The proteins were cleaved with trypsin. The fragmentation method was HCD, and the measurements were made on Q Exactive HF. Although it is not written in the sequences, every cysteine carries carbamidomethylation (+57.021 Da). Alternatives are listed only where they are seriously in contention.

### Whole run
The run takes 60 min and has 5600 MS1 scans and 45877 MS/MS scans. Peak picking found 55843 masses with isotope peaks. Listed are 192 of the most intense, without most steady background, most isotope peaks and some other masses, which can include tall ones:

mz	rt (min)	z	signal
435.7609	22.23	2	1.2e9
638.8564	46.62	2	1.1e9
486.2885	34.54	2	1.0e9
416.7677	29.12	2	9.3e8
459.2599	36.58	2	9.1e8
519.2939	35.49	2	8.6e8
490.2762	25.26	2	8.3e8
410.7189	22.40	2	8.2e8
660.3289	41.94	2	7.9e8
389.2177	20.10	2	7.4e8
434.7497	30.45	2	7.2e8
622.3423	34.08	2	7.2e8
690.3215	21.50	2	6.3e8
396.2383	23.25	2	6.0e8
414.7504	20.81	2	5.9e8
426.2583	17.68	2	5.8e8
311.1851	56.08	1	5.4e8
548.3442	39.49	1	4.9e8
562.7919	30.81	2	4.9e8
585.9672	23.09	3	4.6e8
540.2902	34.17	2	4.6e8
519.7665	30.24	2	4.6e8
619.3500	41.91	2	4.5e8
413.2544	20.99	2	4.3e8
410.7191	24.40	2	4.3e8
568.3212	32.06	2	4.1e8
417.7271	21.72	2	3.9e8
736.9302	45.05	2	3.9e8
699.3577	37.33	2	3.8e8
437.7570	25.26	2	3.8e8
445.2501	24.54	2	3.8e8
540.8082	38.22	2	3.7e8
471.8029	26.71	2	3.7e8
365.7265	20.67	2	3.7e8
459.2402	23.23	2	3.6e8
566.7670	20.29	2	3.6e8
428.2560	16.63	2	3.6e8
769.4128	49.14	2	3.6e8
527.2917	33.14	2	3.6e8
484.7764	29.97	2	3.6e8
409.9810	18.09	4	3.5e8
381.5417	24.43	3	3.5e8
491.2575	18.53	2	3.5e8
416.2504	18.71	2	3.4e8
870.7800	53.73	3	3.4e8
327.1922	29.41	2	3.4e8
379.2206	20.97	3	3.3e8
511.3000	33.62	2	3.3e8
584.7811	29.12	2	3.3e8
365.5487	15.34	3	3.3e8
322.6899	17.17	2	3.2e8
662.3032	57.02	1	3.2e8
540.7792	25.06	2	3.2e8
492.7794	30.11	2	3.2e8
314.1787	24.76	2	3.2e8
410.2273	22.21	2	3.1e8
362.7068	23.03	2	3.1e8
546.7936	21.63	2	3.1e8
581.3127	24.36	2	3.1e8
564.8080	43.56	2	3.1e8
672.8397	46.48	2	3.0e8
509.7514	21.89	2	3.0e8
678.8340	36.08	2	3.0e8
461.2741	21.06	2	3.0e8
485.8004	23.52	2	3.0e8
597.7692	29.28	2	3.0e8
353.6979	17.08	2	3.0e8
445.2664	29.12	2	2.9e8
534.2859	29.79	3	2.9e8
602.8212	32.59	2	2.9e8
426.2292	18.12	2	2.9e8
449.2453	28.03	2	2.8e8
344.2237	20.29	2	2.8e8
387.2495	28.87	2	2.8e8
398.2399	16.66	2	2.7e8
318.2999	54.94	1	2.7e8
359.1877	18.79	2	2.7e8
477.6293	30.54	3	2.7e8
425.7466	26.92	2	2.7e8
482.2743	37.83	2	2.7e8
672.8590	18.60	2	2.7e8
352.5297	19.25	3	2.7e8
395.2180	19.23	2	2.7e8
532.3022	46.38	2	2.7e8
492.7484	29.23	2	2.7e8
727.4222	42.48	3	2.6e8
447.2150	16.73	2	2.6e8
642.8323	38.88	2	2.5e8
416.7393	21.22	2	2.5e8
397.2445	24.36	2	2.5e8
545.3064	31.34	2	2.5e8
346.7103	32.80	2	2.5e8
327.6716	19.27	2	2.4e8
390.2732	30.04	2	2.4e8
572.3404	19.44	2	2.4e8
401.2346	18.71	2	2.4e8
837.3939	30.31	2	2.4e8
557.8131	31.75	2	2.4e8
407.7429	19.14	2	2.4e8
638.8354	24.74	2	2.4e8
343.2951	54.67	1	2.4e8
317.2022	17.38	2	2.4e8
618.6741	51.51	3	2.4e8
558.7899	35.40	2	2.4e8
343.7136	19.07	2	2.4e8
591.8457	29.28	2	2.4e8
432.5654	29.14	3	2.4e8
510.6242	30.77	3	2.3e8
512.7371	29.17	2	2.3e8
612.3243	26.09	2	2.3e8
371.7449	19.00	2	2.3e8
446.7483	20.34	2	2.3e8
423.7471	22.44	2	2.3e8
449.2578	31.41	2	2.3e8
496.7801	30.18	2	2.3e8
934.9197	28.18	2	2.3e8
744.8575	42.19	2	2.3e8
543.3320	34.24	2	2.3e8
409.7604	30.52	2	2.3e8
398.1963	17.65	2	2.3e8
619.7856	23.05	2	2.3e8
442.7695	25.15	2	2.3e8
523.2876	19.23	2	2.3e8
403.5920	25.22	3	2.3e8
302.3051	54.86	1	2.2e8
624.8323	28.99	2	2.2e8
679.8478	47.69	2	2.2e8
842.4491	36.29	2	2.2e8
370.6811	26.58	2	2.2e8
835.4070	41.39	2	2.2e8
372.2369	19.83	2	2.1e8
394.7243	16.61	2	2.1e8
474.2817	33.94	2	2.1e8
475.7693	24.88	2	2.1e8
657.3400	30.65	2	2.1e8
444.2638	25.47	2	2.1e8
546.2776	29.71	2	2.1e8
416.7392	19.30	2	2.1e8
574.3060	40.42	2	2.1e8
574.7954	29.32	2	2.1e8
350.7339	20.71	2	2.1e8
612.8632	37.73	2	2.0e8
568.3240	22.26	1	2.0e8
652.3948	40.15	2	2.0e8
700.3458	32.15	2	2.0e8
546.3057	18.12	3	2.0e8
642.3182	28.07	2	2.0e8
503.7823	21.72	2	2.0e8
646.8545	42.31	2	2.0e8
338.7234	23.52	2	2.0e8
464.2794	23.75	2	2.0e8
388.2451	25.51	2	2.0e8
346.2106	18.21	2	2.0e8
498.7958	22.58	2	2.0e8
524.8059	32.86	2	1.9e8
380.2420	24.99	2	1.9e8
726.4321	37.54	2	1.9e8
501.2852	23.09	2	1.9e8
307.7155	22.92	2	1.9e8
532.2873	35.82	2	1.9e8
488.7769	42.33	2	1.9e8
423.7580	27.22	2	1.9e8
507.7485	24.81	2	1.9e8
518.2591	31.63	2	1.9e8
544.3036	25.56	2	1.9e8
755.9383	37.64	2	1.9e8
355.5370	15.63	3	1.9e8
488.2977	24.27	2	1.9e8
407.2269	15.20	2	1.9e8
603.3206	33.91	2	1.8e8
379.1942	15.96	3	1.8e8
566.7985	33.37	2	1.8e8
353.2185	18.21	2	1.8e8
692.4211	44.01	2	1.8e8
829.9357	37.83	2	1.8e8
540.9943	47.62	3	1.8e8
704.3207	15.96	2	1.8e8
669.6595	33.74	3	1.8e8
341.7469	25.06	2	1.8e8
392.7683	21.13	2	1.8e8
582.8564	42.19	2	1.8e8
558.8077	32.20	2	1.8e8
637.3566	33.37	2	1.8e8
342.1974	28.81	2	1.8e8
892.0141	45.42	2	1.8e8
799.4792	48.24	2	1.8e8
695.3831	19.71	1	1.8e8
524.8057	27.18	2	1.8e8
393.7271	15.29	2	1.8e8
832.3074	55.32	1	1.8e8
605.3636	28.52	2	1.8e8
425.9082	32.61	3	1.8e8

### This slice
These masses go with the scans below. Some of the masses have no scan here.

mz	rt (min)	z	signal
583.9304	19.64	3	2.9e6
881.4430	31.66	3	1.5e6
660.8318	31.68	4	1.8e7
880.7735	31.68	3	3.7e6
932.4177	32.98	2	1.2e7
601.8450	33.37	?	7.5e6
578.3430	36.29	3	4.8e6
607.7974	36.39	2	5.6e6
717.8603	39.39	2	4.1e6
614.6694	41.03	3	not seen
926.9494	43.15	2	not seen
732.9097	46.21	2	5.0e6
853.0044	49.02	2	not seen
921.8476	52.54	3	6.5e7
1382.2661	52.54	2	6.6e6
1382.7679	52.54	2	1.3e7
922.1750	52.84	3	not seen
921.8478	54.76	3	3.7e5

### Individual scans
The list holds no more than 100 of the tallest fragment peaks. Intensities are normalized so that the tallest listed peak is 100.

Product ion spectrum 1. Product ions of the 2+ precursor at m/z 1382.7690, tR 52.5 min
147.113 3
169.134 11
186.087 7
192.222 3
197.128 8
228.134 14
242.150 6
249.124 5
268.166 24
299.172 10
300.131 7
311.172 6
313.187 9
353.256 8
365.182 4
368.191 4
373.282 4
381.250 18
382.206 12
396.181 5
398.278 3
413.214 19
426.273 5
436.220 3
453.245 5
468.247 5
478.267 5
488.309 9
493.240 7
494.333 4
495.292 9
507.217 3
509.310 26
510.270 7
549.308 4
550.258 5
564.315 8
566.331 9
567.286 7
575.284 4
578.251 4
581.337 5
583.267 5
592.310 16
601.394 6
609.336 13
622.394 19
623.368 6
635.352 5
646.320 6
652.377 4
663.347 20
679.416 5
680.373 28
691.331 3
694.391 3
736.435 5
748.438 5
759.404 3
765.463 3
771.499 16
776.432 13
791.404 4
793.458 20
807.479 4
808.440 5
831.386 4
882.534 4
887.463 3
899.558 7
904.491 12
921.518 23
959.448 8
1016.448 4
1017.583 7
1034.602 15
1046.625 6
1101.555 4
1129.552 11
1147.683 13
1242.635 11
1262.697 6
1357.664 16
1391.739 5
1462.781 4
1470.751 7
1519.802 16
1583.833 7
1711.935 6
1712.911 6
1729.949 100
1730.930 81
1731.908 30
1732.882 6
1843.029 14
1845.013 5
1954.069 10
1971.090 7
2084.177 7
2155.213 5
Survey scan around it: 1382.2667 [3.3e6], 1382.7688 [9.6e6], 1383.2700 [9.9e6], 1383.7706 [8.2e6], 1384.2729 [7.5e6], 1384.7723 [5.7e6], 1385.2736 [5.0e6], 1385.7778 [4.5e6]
Marked peaks: y1 (147.113); int(PV-CO) (169.134); int(NA) (186.087); int(PV) (197.128); b2 (228.134); int(IQ) (242.150); int(TF) (249.124); int(PVA) (268.166); b3 (299.172); int(NAN) (300.131); int(NPV) (311.172); int(AIQ) (313.187); y3 (373.282); int(PVAI) (381.250); int(ANPV) (382.206); b4 (413.214); int(AIQI) (426.273); int(PIGAE) (468.247); y4 (488.309); b5-NH3 (493.240); int(PVAIQ) (509.310); b5 (510.270); b6-NH3 (592.310); y5 (601.394); b6 (609.336); int(PVAIQI) (622.394); a7 (652.377); b7-NH3 (663.347); b7 (680.373); a8 (765.463); y7 (771.499); b8-NH3 (776.432); b8 (793.458); y15-NH3²⁺ (808.440); y8-NH3 (882.534); y8 (899.558); b9-NH3 (904.491); b9 (921.518); b10-NH3 (1017.583); b10 (1034.602); y9 (1046.625); y10 (1147.683); y11 (1262.697); y12 (1391.739); y13 (1462.781); y14 (1519.802); y16-H2O (1711.935); y16-NH3 (1712.911); y16 (1729.949); y17 (1843.029); y18-NH3 (1954.069); y18 (1971.090); y19 (2084.177); y20 (2155.213)
Rank 1: LNANPVAIQIPIGAEDTFQGLIDLIK as its M+1 isotope
Estimated probability: 98%
Also possible: none close

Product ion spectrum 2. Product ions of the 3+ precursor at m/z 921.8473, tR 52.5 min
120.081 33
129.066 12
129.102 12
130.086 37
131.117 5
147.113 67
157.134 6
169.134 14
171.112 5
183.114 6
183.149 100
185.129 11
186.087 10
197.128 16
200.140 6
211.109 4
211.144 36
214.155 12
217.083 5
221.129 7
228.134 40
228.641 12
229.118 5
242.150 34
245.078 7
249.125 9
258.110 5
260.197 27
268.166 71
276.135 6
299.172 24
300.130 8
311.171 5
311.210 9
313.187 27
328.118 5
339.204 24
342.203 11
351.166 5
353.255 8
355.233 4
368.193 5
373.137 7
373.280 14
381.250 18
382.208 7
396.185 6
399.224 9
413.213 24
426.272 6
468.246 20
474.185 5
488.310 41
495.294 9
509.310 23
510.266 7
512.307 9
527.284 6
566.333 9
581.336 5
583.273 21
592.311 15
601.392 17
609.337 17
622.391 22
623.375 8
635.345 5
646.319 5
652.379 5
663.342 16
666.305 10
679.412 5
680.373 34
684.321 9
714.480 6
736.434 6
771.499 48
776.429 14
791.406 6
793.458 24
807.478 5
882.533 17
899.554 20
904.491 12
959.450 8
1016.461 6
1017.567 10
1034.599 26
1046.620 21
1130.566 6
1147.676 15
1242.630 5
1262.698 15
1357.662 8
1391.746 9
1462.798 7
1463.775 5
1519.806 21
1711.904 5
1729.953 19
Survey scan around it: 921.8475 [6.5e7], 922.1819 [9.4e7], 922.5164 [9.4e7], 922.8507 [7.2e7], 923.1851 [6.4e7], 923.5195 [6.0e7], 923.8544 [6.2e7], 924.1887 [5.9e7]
Marked peaks: immonium F (120.081); int(GA) (129.066); y1-H2O (129.102); y1-NH3 (130.086); y1 (147.113); int(AI-CO) (157.134); int(PV-CO) (169.134); int(VA) (171.112); int(IP-CO) (183.149); int(AI) (185.129); int(NA) (186.087); int(PV) (197.128); a2 (200.140); b2-NH3 (211.109); int(IP) (211.144); int(IQ-CO) (214.155); int(DT) (217.083); int(TF-CO) (221.129); b2 (228.134); int(ID) (229.118); int(IQ) (242.150); int(ED) (245.078); int(TF) (249.125); int(GAE) (258.110); y2 (260.197); int(PVA) (268.166); int(FQ) (276.135); b3 (299.172); int(NAN) (300.130); int(NPV) (311.171); int(AIQ) (313.187); int(QIP) (339.204); int(LID) (342.203); int(IQI) (355.233); int(GAED) (373.137); y3 (373.280); int(PVAI) (381.250); int(ANPV) (382.208); b4-NH3 (396.185); int(GLID) (399.224); b4 (413.213); int(AIQI) (426.272); int(PIGAE) (468.246); y4 (488.310); int(PVAIQ) (509.310); b5 (510.266); int(PIGAED) (583.273); b6-NH3 (592.311); y5 (601.392); b6 (609.337); int(PVAIQI) (622.391); a7 (652.379); b7-NH3 (663.342); b7 (680.373); y6 (714.480); y7 (771.499); b8-NH3 (776.429); b8 (793.458); y8-NH3 (882.533); y8 (899.554); b9-NH3 (904.491); b10-NH3 (1017.567); b10 (1034.599); y9 (1046.620); y10 (1147.676); y11 (1262.698); y12 (1391.746); y13 (1462.798); y14 (1519.806); y16 (1729.953)
Rank 1: LNANPVAIQIPIGAEDTFQGLIDLIK
Estimated probability: 99%
Also possible: none close

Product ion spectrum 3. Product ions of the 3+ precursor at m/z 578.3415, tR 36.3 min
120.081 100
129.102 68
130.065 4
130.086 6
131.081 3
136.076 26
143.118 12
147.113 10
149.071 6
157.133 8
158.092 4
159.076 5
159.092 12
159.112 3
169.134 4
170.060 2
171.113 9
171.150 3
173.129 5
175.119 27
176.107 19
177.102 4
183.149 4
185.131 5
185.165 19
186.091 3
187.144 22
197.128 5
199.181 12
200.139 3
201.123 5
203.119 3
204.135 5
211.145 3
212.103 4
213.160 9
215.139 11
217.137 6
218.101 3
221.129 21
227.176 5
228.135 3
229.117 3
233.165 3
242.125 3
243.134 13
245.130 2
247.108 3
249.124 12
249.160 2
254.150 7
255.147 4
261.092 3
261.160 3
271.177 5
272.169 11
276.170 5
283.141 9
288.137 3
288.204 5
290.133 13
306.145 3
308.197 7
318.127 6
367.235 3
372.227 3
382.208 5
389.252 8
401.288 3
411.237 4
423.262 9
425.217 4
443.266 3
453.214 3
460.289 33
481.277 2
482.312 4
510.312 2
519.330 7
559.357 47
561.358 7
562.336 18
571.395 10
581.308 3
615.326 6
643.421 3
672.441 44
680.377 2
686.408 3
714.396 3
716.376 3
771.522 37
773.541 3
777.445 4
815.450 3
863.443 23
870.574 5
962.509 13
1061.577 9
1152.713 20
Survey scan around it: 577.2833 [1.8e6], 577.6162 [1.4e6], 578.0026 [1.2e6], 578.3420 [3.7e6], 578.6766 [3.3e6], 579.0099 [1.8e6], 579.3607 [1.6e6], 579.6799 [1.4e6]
Marked peaks: immonium F (120.081); int(TG-CO) (131.081); int(AV-CO) (143.118); y1-NH3 (158.092); int(TG) (159.076); int(AV) (171.113); y1 (175.119); int(VI-CO) (185.165); int(TI-CO) (187.144); int(TI-H2O) (197.128); int(PN) (212.103); int(VI) (213.160); int(TI) (215.139); a2 (221.129); b2 (249.124); y2-NH3 (271.177); int(FK) (276.170); int(PNA) (283.141); b3-H2O (288.137); y2 (288.204); b3 (306.145); y3-NH3 (372.227); int(PNAV) (382.208); y3 (389.252); int(KPNA) (411.237); a4 (425.217); y4-NH3 (443.266); b4 (453.214); y4 (460.289); int(PNAVV) (481.277); y10-H2O²⁺ (519.330); y5 (559.357); b5 (581.308); y6 (672.441); b8 (863.443); y8 (870.574); b9 (962.509); b10 (1061.577); y11 (1152.713)
Rank 1: FTGFKPNAVVIVATIR
Estimated probability: 99%
Also possible: none close

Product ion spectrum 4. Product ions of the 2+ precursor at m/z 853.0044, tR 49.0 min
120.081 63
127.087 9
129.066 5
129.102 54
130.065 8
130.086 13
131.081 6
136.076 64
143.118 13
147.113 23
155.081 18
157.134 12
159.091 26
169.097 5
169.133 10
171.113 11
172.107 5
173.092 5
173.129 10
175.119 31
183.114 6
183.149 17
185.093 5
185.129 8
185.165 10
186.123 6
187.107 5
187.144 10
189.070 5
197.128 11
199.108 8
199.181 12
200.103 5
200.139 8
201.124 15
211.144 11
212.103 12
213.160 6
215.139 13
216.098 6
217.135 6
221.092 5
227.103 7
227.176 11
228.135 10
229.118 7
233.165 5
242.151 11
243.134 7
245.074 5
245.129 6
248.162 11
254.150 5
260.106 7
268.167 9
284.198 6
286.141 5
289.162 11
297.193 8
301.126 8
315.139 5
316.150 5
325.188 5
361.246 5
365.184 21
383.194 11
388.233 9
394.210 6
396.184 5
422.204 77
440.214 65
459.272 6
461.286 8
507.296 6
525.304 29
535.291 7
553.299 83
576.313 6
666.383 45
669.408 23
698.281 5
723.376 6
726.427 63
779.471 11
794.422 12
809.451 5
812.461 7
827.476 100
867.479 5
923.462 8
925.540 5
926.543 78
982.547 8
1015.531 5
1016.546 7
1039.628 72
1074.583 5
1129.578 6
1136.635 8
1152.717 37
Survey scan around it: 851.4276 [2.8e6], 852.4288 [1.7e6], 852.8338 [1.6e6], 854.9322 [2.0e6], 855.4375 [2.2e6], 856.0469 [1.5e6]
Marked peaks: int(GP-CO) (127.087); int(LG-CO) (143.118); int(GP) (155.081); int(LA-CO) (157.134); int(LG) (171.113); int(VT-CO) (173.129); y1 (175.119); int(VT-H2O) (183.114); int(PL-CO) (183.149); int(LA) (185.129); int(LV-CO) (185.165); a2 (197.128); int(LL-CO) (199.181); int(VT) (201.124); int(PL) (211.144); int(LV) (213.160); int(GTG) (216.098); int(LL) (227.176); a3 (254.150); int(GPL) (268.167); int(GLL) (284.198); y2 (289.162); b4-H2O (365.184); b4 (383.194); y3 (388.233); b5-H2O (422.204); b5 (440.214); y4 (459.272); a6 (525.304); b6-H2O (535.291); b6 (553.299); b7 (666.383); y6 (669.408); y7 (726.427); b8 (779.471); y8 (827.476); y9 (926.543); y10 (1039.628); y11 (1152.717)
Rank 1: [Gln->pyro-Glu]-QLGTGLLLVTGPLAVNR
Estimated probability: 99%
Also possible: none close

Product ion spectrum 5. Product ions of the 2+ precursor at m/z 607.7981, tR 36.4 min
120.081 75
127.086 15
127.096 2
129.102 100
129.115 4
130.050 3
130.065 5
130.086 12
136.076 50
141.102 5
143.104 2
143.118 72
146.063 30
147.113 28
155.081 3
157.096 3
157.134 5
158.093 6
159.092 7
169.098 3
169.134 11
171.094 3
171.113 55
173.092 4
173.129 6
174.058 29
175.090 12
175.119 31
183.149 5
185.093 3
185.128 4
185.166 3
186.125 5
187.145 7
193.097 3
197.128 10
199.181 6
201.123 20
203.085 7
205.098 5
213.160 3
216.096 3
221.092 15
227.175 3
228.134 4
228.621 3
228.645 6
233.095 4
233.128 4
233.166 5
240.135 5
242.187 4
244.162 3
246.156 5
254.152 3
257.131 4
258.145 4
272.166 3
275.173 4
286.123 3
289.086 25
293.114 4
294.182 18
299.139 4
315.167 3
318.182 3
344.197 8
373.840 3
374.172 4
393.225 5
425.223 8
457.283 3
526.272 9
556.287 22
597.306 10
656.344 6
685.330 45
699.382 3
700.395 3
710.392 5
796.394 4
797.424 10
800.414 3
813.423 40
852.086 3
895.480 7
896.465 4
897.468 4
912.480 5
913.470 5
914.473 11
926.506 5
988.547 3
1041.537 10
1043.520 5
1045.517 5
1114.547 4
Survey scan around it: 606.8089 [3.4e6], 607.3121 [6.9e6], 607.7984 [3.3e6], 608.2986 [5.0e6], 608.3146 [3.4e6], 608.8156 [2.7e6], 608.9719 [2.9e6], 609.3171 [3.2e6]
Marked peaks: immonium F (120.081); immonium R (129.115); immonium Y (136.076); a1 (146.063); y1-NH3 (158.093); b1 (174.058); y1 (175.119); y2 (246.156); b2 (289.086); a3 (374.172); y3 (393.225); y4 (556.287); y5 (685.330); y6-NH3 (796.394); y6 (813.423); y7 (926.506); y8 (1041.537)
Rank 1: [Acetyl]-MDIKEYFAR
Estimated probability: 99%
Also possible: none close
Another precursor seems to contribute: VAMNSLATMFK [z=2] - y1 (147.113); b2 (171.113); y2 (294.182); y3 (425.223); y4 (526.272); y5 (597.306); y6 (710.392); y7 (797.424)

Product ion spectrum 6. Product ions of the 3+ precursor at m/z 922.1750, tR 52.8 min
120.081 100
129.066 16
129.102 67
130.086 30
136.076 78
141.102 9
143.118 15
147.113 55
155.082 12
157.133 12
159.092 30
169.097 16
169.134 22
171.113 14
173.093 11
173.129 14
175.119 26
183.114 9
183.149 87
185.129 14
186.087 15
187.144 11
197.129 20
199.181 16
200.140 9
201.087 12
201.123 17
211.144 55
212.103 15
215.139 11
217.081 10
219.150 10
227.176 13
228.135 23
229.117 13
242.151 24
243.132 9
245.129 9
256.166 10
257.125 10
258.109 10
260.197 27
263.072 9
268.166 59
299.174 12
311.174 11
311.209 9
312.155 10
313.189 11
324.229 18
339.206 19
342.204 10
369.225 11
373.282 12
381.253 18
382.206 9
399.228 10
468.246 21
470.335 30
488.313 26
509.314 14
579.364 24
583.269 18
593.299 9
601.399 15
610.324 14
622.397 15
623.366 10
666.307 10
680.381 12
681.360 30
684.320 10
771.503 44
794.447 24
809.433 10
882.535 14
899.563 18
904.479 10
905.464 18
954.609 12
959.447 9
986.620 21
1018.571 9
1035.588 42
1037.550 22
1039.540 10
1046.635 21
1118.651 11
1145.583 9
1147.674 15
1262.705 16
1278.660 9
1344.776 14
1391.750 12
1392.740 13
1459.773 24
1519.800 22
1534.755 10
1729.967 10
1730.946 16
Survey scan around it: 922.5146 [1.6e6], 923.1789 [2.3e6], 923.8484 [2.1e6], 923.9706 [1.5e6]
Compared with scan 2, the neutral mass is about 0.98 Da heavier. Shared peaks include scan 2's y7, y8, y9, y10, y11, y12, y14 and y16. Shifted by that mass: that scan's b6 to 610.324, b7 to 681.360, b8 to 794.447, b10 to 1035.588.
Marked peaks: immonium F (120.081); y1-H2O (129.102); y1-NH3 (130.086); y1 (147.113); y3²⁺ (187.144); a2 (200.140); b2 (228.135); int(IGA) (242.151); int(GAE) (258.109); y2 (260.197); int(PVA) (268.166); b3 (299.174); int(N[Deamidated]PV) (312.155); int(AIQ) (313.189); int(IPI) (324.229); int(QIP) (339.206); int(LID) (342.204); y3 (373.282); int(PVAI) (381.253); int(GLID) (399.228); int(PIGAE) (468.246); y4 (488.313); int(PVAIQ) (509.314); b6-NH3 (593.299); y5 (601.399); b6 (610.324); int(PVAIQI) (622.397); b7 (681.360); y7 (771.503); b8 (794.447); y8-NH3 (882.535); y8 (899.563); b9-H2O (904.479); b9-NH3 (905.464); b10-NH3 (1018.571); b10 (1035.588); y9 (1046.635); y21-H2O²⁺ (1118.651); y10 (1147.674); y11 (1262.705); y12 (1391.750); y14 (1519.800); y16 (1729.967)
Rank 1: LNAN[Deamidated]PVAIQIPIGAEDTFQGLIDLIK
Estimated probability: 90%
Also possible: none close

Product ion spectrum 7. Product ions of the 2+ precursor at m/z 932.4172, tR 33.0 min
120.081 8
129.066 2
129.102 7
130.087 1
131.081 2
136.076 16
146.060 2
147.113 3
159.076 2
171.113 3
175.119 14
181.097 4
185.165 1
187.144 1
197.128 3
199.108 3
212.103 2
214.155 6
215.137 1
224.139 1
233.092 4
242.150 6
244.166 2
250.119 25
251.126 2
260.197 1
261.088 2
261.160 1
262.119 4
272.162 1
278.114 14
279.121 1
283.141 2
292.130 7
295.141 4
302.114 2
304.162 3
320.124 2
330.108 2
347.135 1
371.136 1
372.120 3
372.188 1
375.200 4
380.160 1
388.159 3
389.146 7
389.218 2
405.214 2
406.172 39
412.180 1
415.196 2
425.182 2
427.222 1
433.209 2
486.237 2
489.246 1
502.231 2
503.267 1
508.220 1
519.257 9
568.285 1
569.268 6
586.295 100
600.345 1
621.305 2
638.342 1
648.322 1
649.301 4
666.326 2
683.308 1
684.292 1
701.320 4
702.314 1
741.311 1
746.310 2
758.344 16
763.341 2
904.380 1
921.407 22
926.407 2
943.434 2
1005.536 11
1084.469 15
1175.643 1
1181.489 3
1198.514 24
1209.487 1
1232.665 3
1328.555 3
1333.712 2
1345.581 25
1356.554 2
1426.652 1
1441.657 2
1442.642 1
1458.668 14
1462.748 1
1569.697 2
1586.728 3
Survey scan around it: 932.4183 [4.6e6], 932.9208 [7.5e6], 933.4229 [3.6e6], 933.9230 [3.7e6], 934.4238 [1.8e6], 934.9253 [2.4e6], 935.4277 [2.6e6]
Marked peaks: immonium F (120.081); immonium Y (136.076); y1 (175.119); int(PN) (212.103); int(QL-CO) (214.155); int(QL) (242.150); a2 (250.119); b2-NH3 (261.088); int(LF) (261.160); int(FN) (262.119); b2 (278.114); int(PNA) (283.141); int(YQ) (292.130); y2 (304.162); y3 (375.200); b3-H2O (388.159); b3-NH3 (389.146); int(QLF) (389.218); int(YQL) (405.214); b3 (406.172); int(FNY) (425.182); y4 (489.246); b4-NH3 (502.231); b4 (519.257); y5-H2O (568.285); y5-NH3 (569.268); y5 (586.295); b5-NH3 (649.301); b5 (666.326); y6-H2O (683.308); y6-NH3 (684.292); y6 (701.320); y7-NH3 (741.311); y7 (758.344); b6-NH3 (763.341); y8-NH3 (904.380); y8 (921.407); b7-NH3 (926.407); b7 (943.434); y9 (1084.469); y10-NH3 (1181.489); y10 (1198.514); y11-NH3 (1328.555); y11 (1345.581); y12 (1458.668); y13-NH3 (1569.697); y13 (1586.728)
Rank 1: NYQLFNYYGDPNAER
Estimated probability: 99%
Also possible: none close

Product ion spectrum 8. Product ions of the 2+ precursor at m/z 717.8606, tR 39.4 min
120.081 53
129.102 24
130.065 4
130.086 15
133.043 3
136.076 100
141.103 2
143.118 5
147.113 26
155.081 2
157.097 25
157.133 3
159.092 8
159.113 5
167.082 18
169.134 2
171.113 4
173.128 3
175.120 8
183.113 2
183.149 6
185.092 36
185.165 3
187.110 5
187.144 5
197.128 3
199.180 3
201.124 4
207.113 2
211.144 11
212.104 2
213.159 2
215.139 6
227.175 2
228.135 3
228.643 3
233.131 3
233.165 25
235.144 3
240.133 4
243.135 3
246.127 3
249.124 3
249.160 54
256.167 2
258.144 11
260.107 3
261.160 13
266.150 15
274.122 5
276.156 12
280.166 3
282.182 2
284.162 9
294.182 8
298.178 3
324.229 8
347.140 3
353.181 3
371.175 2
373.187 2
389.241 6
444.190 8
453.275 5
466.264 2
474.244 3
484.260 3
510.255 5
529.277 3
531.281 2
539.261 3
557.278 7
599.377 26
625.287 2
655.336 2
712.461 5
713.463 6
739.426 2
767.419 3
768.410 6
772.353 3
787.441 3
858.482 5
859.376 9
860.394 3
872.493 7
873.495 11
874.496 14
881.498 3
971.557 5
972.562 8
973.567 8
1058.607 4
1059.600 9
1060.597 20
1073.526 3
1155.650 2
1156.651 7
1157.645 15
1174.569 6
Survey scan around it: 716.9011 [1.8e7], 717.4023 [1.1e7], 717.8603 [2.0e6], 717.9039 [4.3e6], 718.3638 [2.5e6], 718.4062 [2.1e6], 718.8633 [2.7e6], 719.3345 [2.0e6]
Marked peaks: immonium F (120.081); y1-H2O (129.102); y1-NH3 (130.086); y1 (147.113); a2 (233.165); b2 (261.160); y2 (294.182); y4 (510.255); y5 (625.287); y6 (772.353); y7 (859.376); y9 (1073.526); y10 (1174.569)
Rank 1: LFTTLSFDSEFK
Estimated probability: 99%
Also possible: none close
Another precursor seems to contribute: LYPSVCLPLIEK [z=2] - y2 (276.156); y3 (389.241); y5 (599.377); y6 (712.461); y7 (872.493); y8 (971.557); y10 (1155.650); b10 (1156.651)

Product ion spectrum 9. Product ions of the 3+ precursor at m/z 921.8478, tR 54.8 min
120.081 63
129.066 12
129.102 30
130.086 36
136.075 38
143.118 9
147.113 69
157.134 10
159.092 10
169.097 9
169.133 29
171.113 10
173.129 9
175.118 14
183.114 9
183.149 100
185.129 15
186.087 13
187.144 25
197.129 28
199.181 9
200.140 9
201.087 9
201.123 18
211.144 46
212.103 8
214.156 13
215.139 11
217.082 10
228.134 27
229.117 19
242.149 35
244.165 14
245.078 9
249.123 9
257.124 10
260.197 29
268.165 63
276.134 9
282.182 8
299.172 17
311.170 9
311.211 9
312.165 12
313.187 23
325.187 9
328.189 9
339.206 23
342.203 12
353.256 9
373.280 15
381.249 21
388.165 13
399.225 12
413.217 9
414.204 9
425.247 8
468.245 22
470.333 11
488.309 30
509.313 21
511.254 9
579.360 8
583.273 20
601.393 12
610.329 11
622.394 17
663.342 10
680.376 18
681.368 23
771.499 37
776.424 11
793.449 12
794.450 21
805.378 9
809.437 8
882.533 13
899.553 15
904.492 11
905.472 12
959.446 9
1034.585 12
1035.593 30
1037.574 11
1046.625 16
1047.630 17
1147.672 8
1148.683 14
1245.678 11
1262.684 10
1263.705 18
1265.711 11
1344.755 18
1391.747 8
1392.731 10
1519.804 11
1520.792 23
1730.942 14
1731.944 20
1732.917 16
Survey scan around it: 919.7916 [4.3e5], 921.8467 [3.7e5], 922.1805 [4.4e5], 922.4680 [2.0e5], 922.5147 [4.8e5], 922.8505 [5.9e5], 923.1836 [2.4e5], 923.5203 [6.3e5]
Same precursor as scan 2, but 2 min later. Recurring here: that scan's y5, y7, y8, y9, y10, y11, y12 and y14.
Marked peaks: immonium F (120.081); y1-H2O (129.102); y1-NH3 (130.086); y1 (147.113); y3²⁺ (187.144); a2 (200.140); b2 (228.134); int(IGA) (242.149); y2 (260.197); int(PVA) (268.165); b3 (299.172); int(NPV) (311.170); int(AIQ) (313.187); int(QIP) (339.206); int(LID) (342.203); y3 (373.280); int(PVAI) (381.249); int(GLID) (399.225); b4 (413.217); int(PIGAE) (468.245); y4 (488.309); int(PIGAED) (583.273); y5 (601.393); int(PVAIQI) (622.394); b7-NH3 (663.342); b7 (680.376); y7 (771.499); b8-NH3 (776.424); b8 (793.449); y8-NH3 (882.533); y8 (899.553); b9-NH3 (904.492); y9 (1046.625); y9 isotope (1047.630); y10 (1147.672); y11-NH3 (1245.678); y11 (1262.684); y12 (1391.747); y14 (1519.804)
Rank 1: LNANPVAIQIPIGAEDTFQGLIDLIK
Estimated probability: 99%
Also possible: none close

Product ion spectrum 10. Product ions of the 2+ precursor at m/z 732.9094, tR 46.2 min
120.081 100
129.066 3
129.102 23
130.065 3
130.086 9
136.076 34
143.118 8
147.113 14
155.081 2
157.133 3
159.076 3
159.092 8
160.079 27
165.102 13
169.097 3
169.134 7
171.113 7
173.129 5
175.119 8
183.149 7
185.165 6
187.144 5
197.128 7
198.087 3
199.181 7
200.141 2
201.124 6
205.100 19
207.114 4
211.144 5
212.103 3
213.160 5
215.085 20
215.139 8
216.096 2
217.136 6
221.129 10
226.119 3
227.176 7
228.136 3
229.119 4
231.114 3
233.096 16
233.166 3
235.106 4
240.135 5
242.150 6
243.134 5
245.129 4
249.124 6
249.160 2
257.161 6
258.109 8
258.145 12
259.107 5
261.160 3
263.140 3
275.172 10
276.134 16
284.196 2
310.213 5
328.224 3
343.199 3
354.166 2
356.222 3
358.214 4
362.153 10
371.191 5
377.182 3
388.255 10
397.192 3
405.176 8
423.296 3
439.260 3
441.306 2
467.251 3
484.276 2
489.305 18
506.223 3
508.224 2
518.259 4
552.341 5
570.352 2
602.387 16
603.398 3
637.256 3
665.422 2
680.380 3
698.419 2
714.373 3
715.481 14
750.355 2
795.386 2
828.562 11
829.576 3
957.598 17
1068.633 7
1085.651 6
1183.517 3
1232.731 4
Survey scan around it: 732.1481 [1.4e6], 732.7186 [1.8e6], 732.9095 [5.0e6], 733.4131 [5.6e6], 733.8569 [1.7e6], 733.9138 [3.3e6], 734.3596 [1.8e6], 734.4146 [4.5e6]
Marked peaks: immonium F (120.081); y1-H2O (129.102); y1-NH3 (130.086); y1 (147.113); int(LT-CO) (187.144); int(LT-H2O) (197.128); int(II-CO) (199.181); a2 (205.100); b2-H2O (215.085); int(LT) (215.139); int(TF-CO) (221.129); int(II) (227.176); int(TF-H2O) (231.114); b2 (233.096); int(LQ) (242.150); int(EI) (243.134); int(TF) (249.124); y2-H2O (257.161); int(QE) (258.109); y2-NH3 (258.145); y2 (275.172); int(FQ) (276.134); int(ILT-H2O) (310.213); int(ILT) (328.224); int(TLQ) (343.199); b3-H2O (362.153); int(QEI) (371.191); int(TFQ) (377.182); y3 (388.255); int(FQE) (405.176); int(IILT) (441.306); int(QEII) (484.276); y4 (489.305); int(TFQE) (506.223); b4 (508.224); int(FQEI) (518.259); y5 (602.387); b5 (637.256); y6 (715.481); b6 (750.355); y7 (828.562); y8 (957.598); y9-NH3 (1068.633); y9 (1085.651); y10 (1232.731)
Rank 1: MTFQEIILTLQK
Estimated probability: 99%
Also possible: none close

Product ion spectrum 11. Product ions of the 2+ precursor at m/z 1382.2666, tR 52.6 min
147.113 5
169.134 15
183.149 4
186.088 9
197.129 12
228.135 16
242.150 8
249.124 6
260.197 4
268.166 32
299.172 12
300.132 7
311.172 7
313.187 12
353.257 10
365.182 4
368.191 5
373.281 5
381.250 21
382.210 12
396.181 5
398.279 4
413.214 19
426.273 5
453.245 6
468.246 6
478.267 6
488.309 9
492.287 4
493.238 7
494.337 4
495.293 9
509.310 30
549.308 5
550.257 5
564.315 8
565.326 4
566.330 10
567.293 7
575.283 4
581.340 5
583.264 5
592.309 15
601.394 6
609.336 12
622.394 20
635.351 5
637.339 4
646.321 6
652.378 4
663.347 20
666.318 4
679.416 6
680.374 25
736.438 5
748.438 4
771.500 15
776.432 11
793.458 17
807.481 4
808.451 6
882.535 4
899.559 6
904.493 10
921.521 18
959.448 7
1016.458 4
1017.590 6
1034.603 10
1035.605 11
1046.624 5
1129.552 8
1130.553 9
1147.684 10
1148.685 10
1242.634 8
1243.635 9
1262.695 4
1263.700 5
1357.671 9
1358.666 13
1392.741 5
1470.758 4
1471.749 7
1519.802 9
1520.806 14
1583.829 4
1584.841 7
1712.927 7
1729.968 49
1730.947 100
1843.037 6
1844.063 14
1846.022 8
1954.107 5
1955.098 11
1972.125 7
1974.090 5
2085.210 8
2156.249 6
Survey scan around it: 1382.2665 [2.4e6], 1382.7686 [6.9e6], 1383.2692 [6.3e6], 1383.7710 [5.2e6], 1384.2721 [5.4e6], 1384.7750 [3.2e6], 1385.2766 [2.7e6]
The same neutral mass as scan 2, in a different charge state and at about the same time. Shared peaks include scan 2's y4, y5, y7, y8, y9, y10, y11 and y14.
Marked peaks: y1 (147.113); b2 (228.135); int(IGA) (242.150); y2 (260.197); int(PVA) (268.166); b3 (299.172); int(NAN) (300.132); int(NPV) (311.172); int(AIQ) (313.187); y3 (373.281); int(PVAI) (381.250); int(ANPV) (382.210); b4 (413.214); int(AIQI) (426.273); int(PIGAE) (468.246); y4 (488.309); b5-NH3 (493.238); int(PVAIQ) (509.310); a6 (581.340); b6-NH3 (592.309); y5 (601.394); b6 (609.336); int(PVAIQI) (622.394); a7 (652.378); b7-NH3 (663.347); b7 (680.374); y7 (771.500); b8-NH3 (776.432); b8 (793.458); y8-NH3 (882.535); y8 (899.559); b9-NH3 (904.493); b9 (921.521); b10 (1034.603); b10 isotope (1035.605); y9 (1046.624); y10 (1147.684); y10 isotope (1148.685); y11 (1262.695); y11 isotope (1263.700); y14 (1519.802); y14 isotope (1520.806); y16-NH3 (1712.927); y17 (1843.037)
Rank 1: LNANPVAIQIPIGAEDTFQGLIDLIK
Estimated probability: 98%
Also possible: none close

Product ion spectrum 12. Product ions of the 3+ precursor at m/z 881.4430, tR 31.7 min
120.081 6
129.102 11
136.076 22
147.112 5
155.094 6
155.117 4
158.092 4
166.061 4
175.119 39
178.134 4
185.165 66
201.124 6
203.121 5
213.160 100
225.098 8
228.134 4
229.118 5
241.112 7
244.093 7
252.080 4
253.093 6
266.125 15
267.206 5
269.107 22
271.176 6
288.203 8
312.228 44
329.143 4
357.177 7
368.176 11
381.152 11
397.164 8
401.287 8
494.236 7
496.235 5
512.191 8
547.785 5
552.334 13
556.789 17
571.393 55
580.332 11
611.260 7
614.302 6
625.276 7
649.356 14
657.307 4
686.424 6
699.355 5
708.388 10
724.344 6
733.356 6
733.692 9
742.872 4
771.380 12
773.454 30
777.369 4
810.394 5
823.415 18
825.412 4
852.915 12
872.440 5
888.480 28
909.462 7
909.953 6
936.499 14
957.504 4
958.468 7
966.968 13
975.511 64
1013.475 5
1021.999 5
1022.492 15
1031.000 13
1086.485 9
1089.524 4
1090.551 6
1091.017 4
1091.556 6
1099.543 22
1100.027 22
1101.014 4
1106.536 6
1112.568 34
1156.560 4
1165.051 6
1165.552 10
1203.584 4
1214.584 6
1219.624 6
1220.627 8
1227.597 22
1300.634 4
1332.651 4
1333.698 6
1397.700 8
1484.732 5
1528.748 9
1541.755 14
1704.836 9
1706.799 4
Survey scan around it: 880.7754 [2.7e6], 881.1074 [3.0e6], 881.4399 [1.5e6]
Marked peaks: immonium Y (136.076); y1-NH3 (158.092); y1 (175.119); a2 (185.165); int(DI-CO) (201.124); b2 (213.160); int(HS) (225.098); int(DI) (229.118); int(MH-CO) (241.112); int(QD) (244.093); int(DH) (253.093); int(HQ) (266.125); int(MH) (269.107); y2-NH3 (271.176); y2 (288.203); b3 (312.228); int(QDI) (357.177); int(VMH) (368.176); int(HQD) (381.152); int(MHQ) (397.164); y3 (401.287); int(HQDI) (494.236); int(VMHQ) (496.235); int(MHQD) (512.191); y10-H2O²⁺ (547.785); a5 (552.334); y10²⁺ (556.789); y5 (571.393); b5 (580.332); y11²⁺ (614.302); y6 (686.424); y13²⁺ (699.355); b6 (708.388); y14²⁺ (742.872); y15²⁺ (771.380); y7 (773.454); b7 (823.415); y16²⁺ (852.915); y8 (888.480); y17²⁺ (909.462); b8 (936.499); y9-H2O (957.504); y18²⁺ (966.968); y9 (975.511); y19-H2O²⁺ (1021.999); y19-NH3²⁺ (1022.492); y19²⁺ (1031.000); y20-NH3²⁺ (1091.017); y10 (1112.568); y21²⁺ (1165.051); y21²⁺ isotope (1165.552); y22²⁺ (1214.584); y11 (1227.597); b12 (1300.634); y13 (1397.700); y14 (1484.732); b14 (1528.748); y15 (1541.755)
Rank 1: IVVMHQDIYGSGLDHSDSDGIILR as its M+2 isotope
Estimated probability: 99%
Also possible: none close

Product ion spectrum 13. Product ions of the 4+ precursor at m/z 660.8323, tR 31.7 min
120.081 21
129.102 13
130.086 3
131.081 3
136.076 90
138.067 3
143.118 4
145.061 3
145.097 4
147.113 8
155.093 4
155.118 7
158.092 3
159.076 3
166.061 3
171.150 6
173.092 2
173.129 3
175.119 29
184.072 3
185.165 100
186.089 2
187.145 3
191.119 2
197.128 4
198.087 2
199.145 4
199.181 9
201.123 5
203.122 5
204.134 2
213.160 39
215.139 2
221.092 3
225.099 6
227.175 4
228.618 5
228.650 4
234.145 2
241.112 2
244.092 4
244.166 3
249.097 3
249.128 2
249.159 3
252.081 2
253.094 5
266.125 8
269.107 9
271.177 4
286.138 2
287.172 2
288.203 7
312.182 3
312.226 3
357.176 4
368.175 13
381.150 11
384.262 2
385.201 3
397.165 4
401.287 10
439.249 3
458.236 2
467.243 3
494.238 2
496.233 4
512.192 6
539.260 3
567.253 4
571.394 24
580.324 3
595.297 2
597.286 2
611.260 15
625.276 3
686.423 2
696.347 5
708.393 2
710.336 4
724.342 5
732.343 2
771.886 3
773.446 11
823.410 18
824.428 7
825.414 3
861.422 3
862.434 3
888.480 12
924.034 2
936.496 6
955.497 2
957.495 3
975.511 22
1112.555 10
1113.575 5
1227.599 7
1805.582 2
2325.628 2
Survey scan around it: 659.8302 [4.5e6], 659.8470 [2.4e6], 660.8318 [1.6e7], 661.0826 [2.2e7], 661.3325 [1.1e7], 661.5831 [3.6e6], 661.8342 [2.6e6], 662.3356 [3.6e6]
Marked peaks: immonium Y (136.076); int(GS) (145.061); y1-NH3 (158.092); int(VV-CO) (171.150); y1 (175.119); a2 (185.165); int(VV) (199.145); int(II-CO) (199.181); b2 (213.160); int(YG) (221.092); int(HS) (225.099); int(II) (227.175); int(MH-CO) (241.112); int(QD) (244.092); int(DH) (253.094); int(HQ) (266.125); int(MH) (269.107); y2-NH3 (271.177); int(GLD) (286.138); y2 (288.203); b3 (312.226); int(QDI) (357.176); int(VMH) (368.175); int(HQD) (381.150); y3-NH3 (384.262); int(MHQ) (397.165); y3 (401.287); int(VVMH) (467.243); int(HQDI) (494.238); int(VMHQ) (496.233); int(MHQD) (512.192); y5 (571.394); b5 (580.324); y6 (686.423); b6 (708.393); y7 (773.446); b7 (823.410); y8 (888.480); b8 (936.496); y9-H2O (957.495); y9 (975.511); y10 (1112.555); y11 (1227.599)
Rank 1: IVVMHQDIYGSGLDHSDSDGIILR
Estimated probability: 99%
Also possible: none close

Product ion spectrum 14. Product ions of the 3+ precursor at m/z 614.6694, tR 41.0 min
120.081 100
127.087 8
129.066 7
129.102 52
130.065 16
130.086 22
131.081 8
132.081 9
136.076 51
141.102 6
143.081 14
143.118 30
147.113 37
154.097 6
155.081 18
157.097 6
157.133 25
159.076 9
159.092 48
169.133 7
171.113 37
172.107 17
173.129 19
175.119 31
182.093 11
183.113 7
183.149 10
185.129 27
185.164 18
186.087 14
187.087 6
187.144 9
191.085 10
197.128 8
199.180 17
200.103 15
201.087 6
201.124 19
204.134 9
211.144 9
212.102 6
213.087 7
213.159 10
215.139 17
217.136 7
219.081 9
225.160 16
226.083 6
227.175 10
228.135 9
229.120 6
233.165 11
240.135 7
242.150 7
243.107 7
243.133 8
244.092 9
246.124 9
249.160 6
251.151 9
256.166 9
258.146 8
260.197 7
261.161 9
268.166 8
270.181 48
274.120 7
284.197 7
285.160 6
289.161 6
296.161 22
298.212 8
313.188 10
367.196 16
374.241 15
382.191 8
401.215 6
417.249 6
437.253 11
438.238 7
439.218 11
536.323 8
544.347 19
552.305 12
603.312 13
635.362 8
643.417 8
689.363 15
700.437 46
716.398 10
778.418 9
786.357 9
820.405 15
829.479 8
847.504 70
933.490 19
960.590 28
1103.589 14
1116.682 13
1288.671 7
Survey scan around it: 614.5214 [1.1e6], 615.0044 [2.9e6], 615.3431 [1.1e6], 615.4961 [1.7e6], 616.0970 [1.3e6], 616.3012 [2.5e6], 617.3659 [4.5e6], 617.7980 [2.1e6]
Marked peaks: y1-H2O (129.102); y2-NH3²⁺ (130.065); y1-NH3 (130.086); immonium Y (136.076); y1 (147.113); a2 (172.107); b2-H2O (182.093); b2 (200.103); int(AVG) (228.135); int(AAV) (242.150); int(GQG) (243.107); int(ALA) (256.166); y2-H2O (258.146); int(GIL) (284.197); b3-NH3 (296.161); b3 (313.188); b4-NH3 (367.196); int(LMH) (382.191); b5-H2O (437.253); b5-NH3 (438.238); y3 (439.218); b6-H2O (536.323); y4 (552.305); y5 (689.363); b9-H2O (778.418); y6 (820.405); y7 (933.490); y9 (1103.589); y11 (1288.671)
Rank 1: QALAAVGQGILMHLYEK
Estimated probability: 99%
Also possible: none close

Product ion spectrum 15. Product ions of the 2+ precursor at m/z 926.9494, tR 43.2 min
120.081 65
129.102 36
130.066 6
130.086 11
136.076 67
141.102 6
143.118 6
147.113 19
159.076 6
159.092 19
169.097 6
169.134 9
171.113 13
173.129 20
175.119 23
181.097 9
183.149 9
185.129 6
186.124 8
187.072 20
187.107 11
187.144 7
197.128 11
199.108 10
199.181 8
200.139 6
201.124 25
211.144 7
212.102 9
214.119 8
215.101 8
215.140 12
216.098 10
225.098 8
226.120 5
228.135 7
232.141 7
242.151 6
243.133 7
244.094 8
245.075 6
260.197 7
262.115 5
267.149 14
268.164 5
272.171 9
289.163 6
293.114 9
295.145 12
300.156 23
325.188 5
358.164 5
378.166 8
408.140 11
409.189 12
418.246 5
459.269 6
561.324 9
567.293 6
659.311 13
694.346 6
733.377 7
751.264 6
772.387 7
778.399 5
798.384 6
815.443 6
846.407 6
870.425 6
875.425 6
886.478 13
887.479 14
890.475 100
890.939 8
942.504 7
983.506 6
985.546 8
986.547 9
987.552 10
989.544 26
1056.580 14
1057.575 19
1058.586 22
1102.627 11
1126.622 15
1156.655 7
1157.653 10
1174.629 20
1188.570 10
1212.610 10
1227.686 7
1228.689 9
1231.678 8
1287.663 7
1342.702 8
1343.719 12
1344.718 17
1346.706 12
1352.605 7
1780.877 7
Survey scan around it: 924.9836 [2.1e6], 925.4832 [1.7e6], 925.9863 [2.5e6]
Marked peaks: immonium F (120.081); immonium Y (136.076); y1 (175.119); a2 (187.107); b2 (215.101); y2 (232.141); int(DEL) (358.164); b3 (378.166); int(YED) (408.140); y4 (418.246); y6 (694.346); b6 (751.264); y8 (890.475); y9 (989.544); y10 (1102.627); y11 (1231.678); y12 (1346.706)
Rank 1: DVYEDELVPVFESVGR
Estimated probability: 99%
Also possible: none close

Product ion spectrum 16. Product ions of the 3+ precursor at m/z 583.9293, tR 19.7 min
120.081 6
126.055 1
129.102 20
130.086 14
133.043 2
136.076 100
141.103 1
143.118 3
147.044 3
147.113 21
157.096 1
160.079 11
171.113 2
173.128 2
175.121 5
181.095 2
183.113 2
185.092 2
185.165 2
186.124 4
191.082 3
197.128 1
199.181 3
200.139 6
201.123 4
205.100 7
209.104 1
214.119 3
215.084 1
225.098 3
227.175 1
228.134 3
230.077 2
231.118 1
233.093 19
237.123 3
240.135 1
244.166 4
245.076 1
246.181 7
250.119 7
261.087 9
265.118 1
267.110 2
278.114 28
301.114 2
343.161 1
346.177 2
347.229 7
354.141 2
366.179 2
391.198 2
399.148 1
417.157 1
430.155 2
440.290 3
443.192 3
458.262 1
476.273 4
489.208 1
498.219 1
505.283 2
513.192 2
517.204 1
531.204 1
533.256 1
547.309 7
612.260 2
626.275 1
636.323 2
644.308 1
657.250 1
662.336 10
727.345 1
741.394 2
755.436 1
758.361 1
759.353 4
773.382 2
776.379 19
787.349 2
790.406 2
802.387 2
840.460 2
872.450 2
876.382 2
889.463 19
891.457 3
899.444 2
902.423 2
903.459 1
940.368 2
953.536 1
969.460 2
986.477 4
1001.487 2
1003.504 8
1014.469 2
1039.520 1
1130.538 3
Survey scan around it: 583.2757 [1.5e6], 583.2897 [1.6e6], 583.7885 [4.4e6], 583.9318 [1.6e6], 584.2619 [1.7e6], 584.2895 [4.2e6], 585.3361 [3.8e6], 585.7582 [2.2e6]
Marked peaks: y1-H2O (129.102); y1-NH3 (130.086); immonium C(cam) (133.043); immonium Y (136.076); y1 (147.113); y3²⁺ (173.128); a2 (205.100); b2-H2O (215.084); b2 (233.093); y2 (246.181); int(SHE) (354.141); int(HEV) (366.179); b8²⁺ (489.208); y4 (505.283); int(YSHE) (517.204); y5 (636.323); y12²⁺ (759.353); y6 (773.382); y7 (902.423); y8 (1001.487); y9 (1130.538)
Rank 1: MTYSHEVEHMCVVK
Estimated probability: 99%
Also possible: none close

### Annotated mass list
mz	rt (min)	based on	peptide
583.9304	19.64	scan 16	MTYSHEVEHMCVVK
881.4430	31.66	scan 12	IVVMHQDIYGSGLDHSDSDGIILR as its M+2 isotope
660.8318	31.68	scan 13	IVVMHQDIYGSGLDHSDSDGIILR
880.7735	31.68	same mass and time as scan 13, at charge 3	IVVMHQDIYGSGLDHSDSDGIILR
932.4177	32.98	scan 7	NYQLFNYYGDPNAER
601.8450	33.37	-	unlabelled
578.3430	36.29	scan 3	FTGFKPNAVVIVATIR
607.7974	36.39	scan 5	[Acetyl]-MDIKEYFAR
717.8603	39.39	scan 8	LFTTLSFDSEFK
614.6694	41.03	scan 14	QALAAVGQGILMHLYEK
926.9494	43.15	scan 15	DVYEDELVPVFESVGR
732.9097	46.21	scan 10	MTFQEIILTLQK
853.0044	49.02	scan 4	[Gln->pyro-Glu]-QLGTGLLLVTGPLAVNR
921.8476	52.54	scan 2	LNANPVAIQIPIGAEDTFQGLIDLIK
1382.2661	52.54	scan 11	LNANPVAIQIPIGAEDTFQGLIDLIK
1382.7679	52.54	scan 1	LNANPVAIQIPIGAEDTFQGLIDLIK as its M+1 isotope
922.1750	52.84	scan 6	LNAN[Deamidated]PVAIQIPIGAEDTFQGLIDLIK
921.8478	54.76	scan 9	LNANPVAIQIPIGAEDTFQGLIDLIK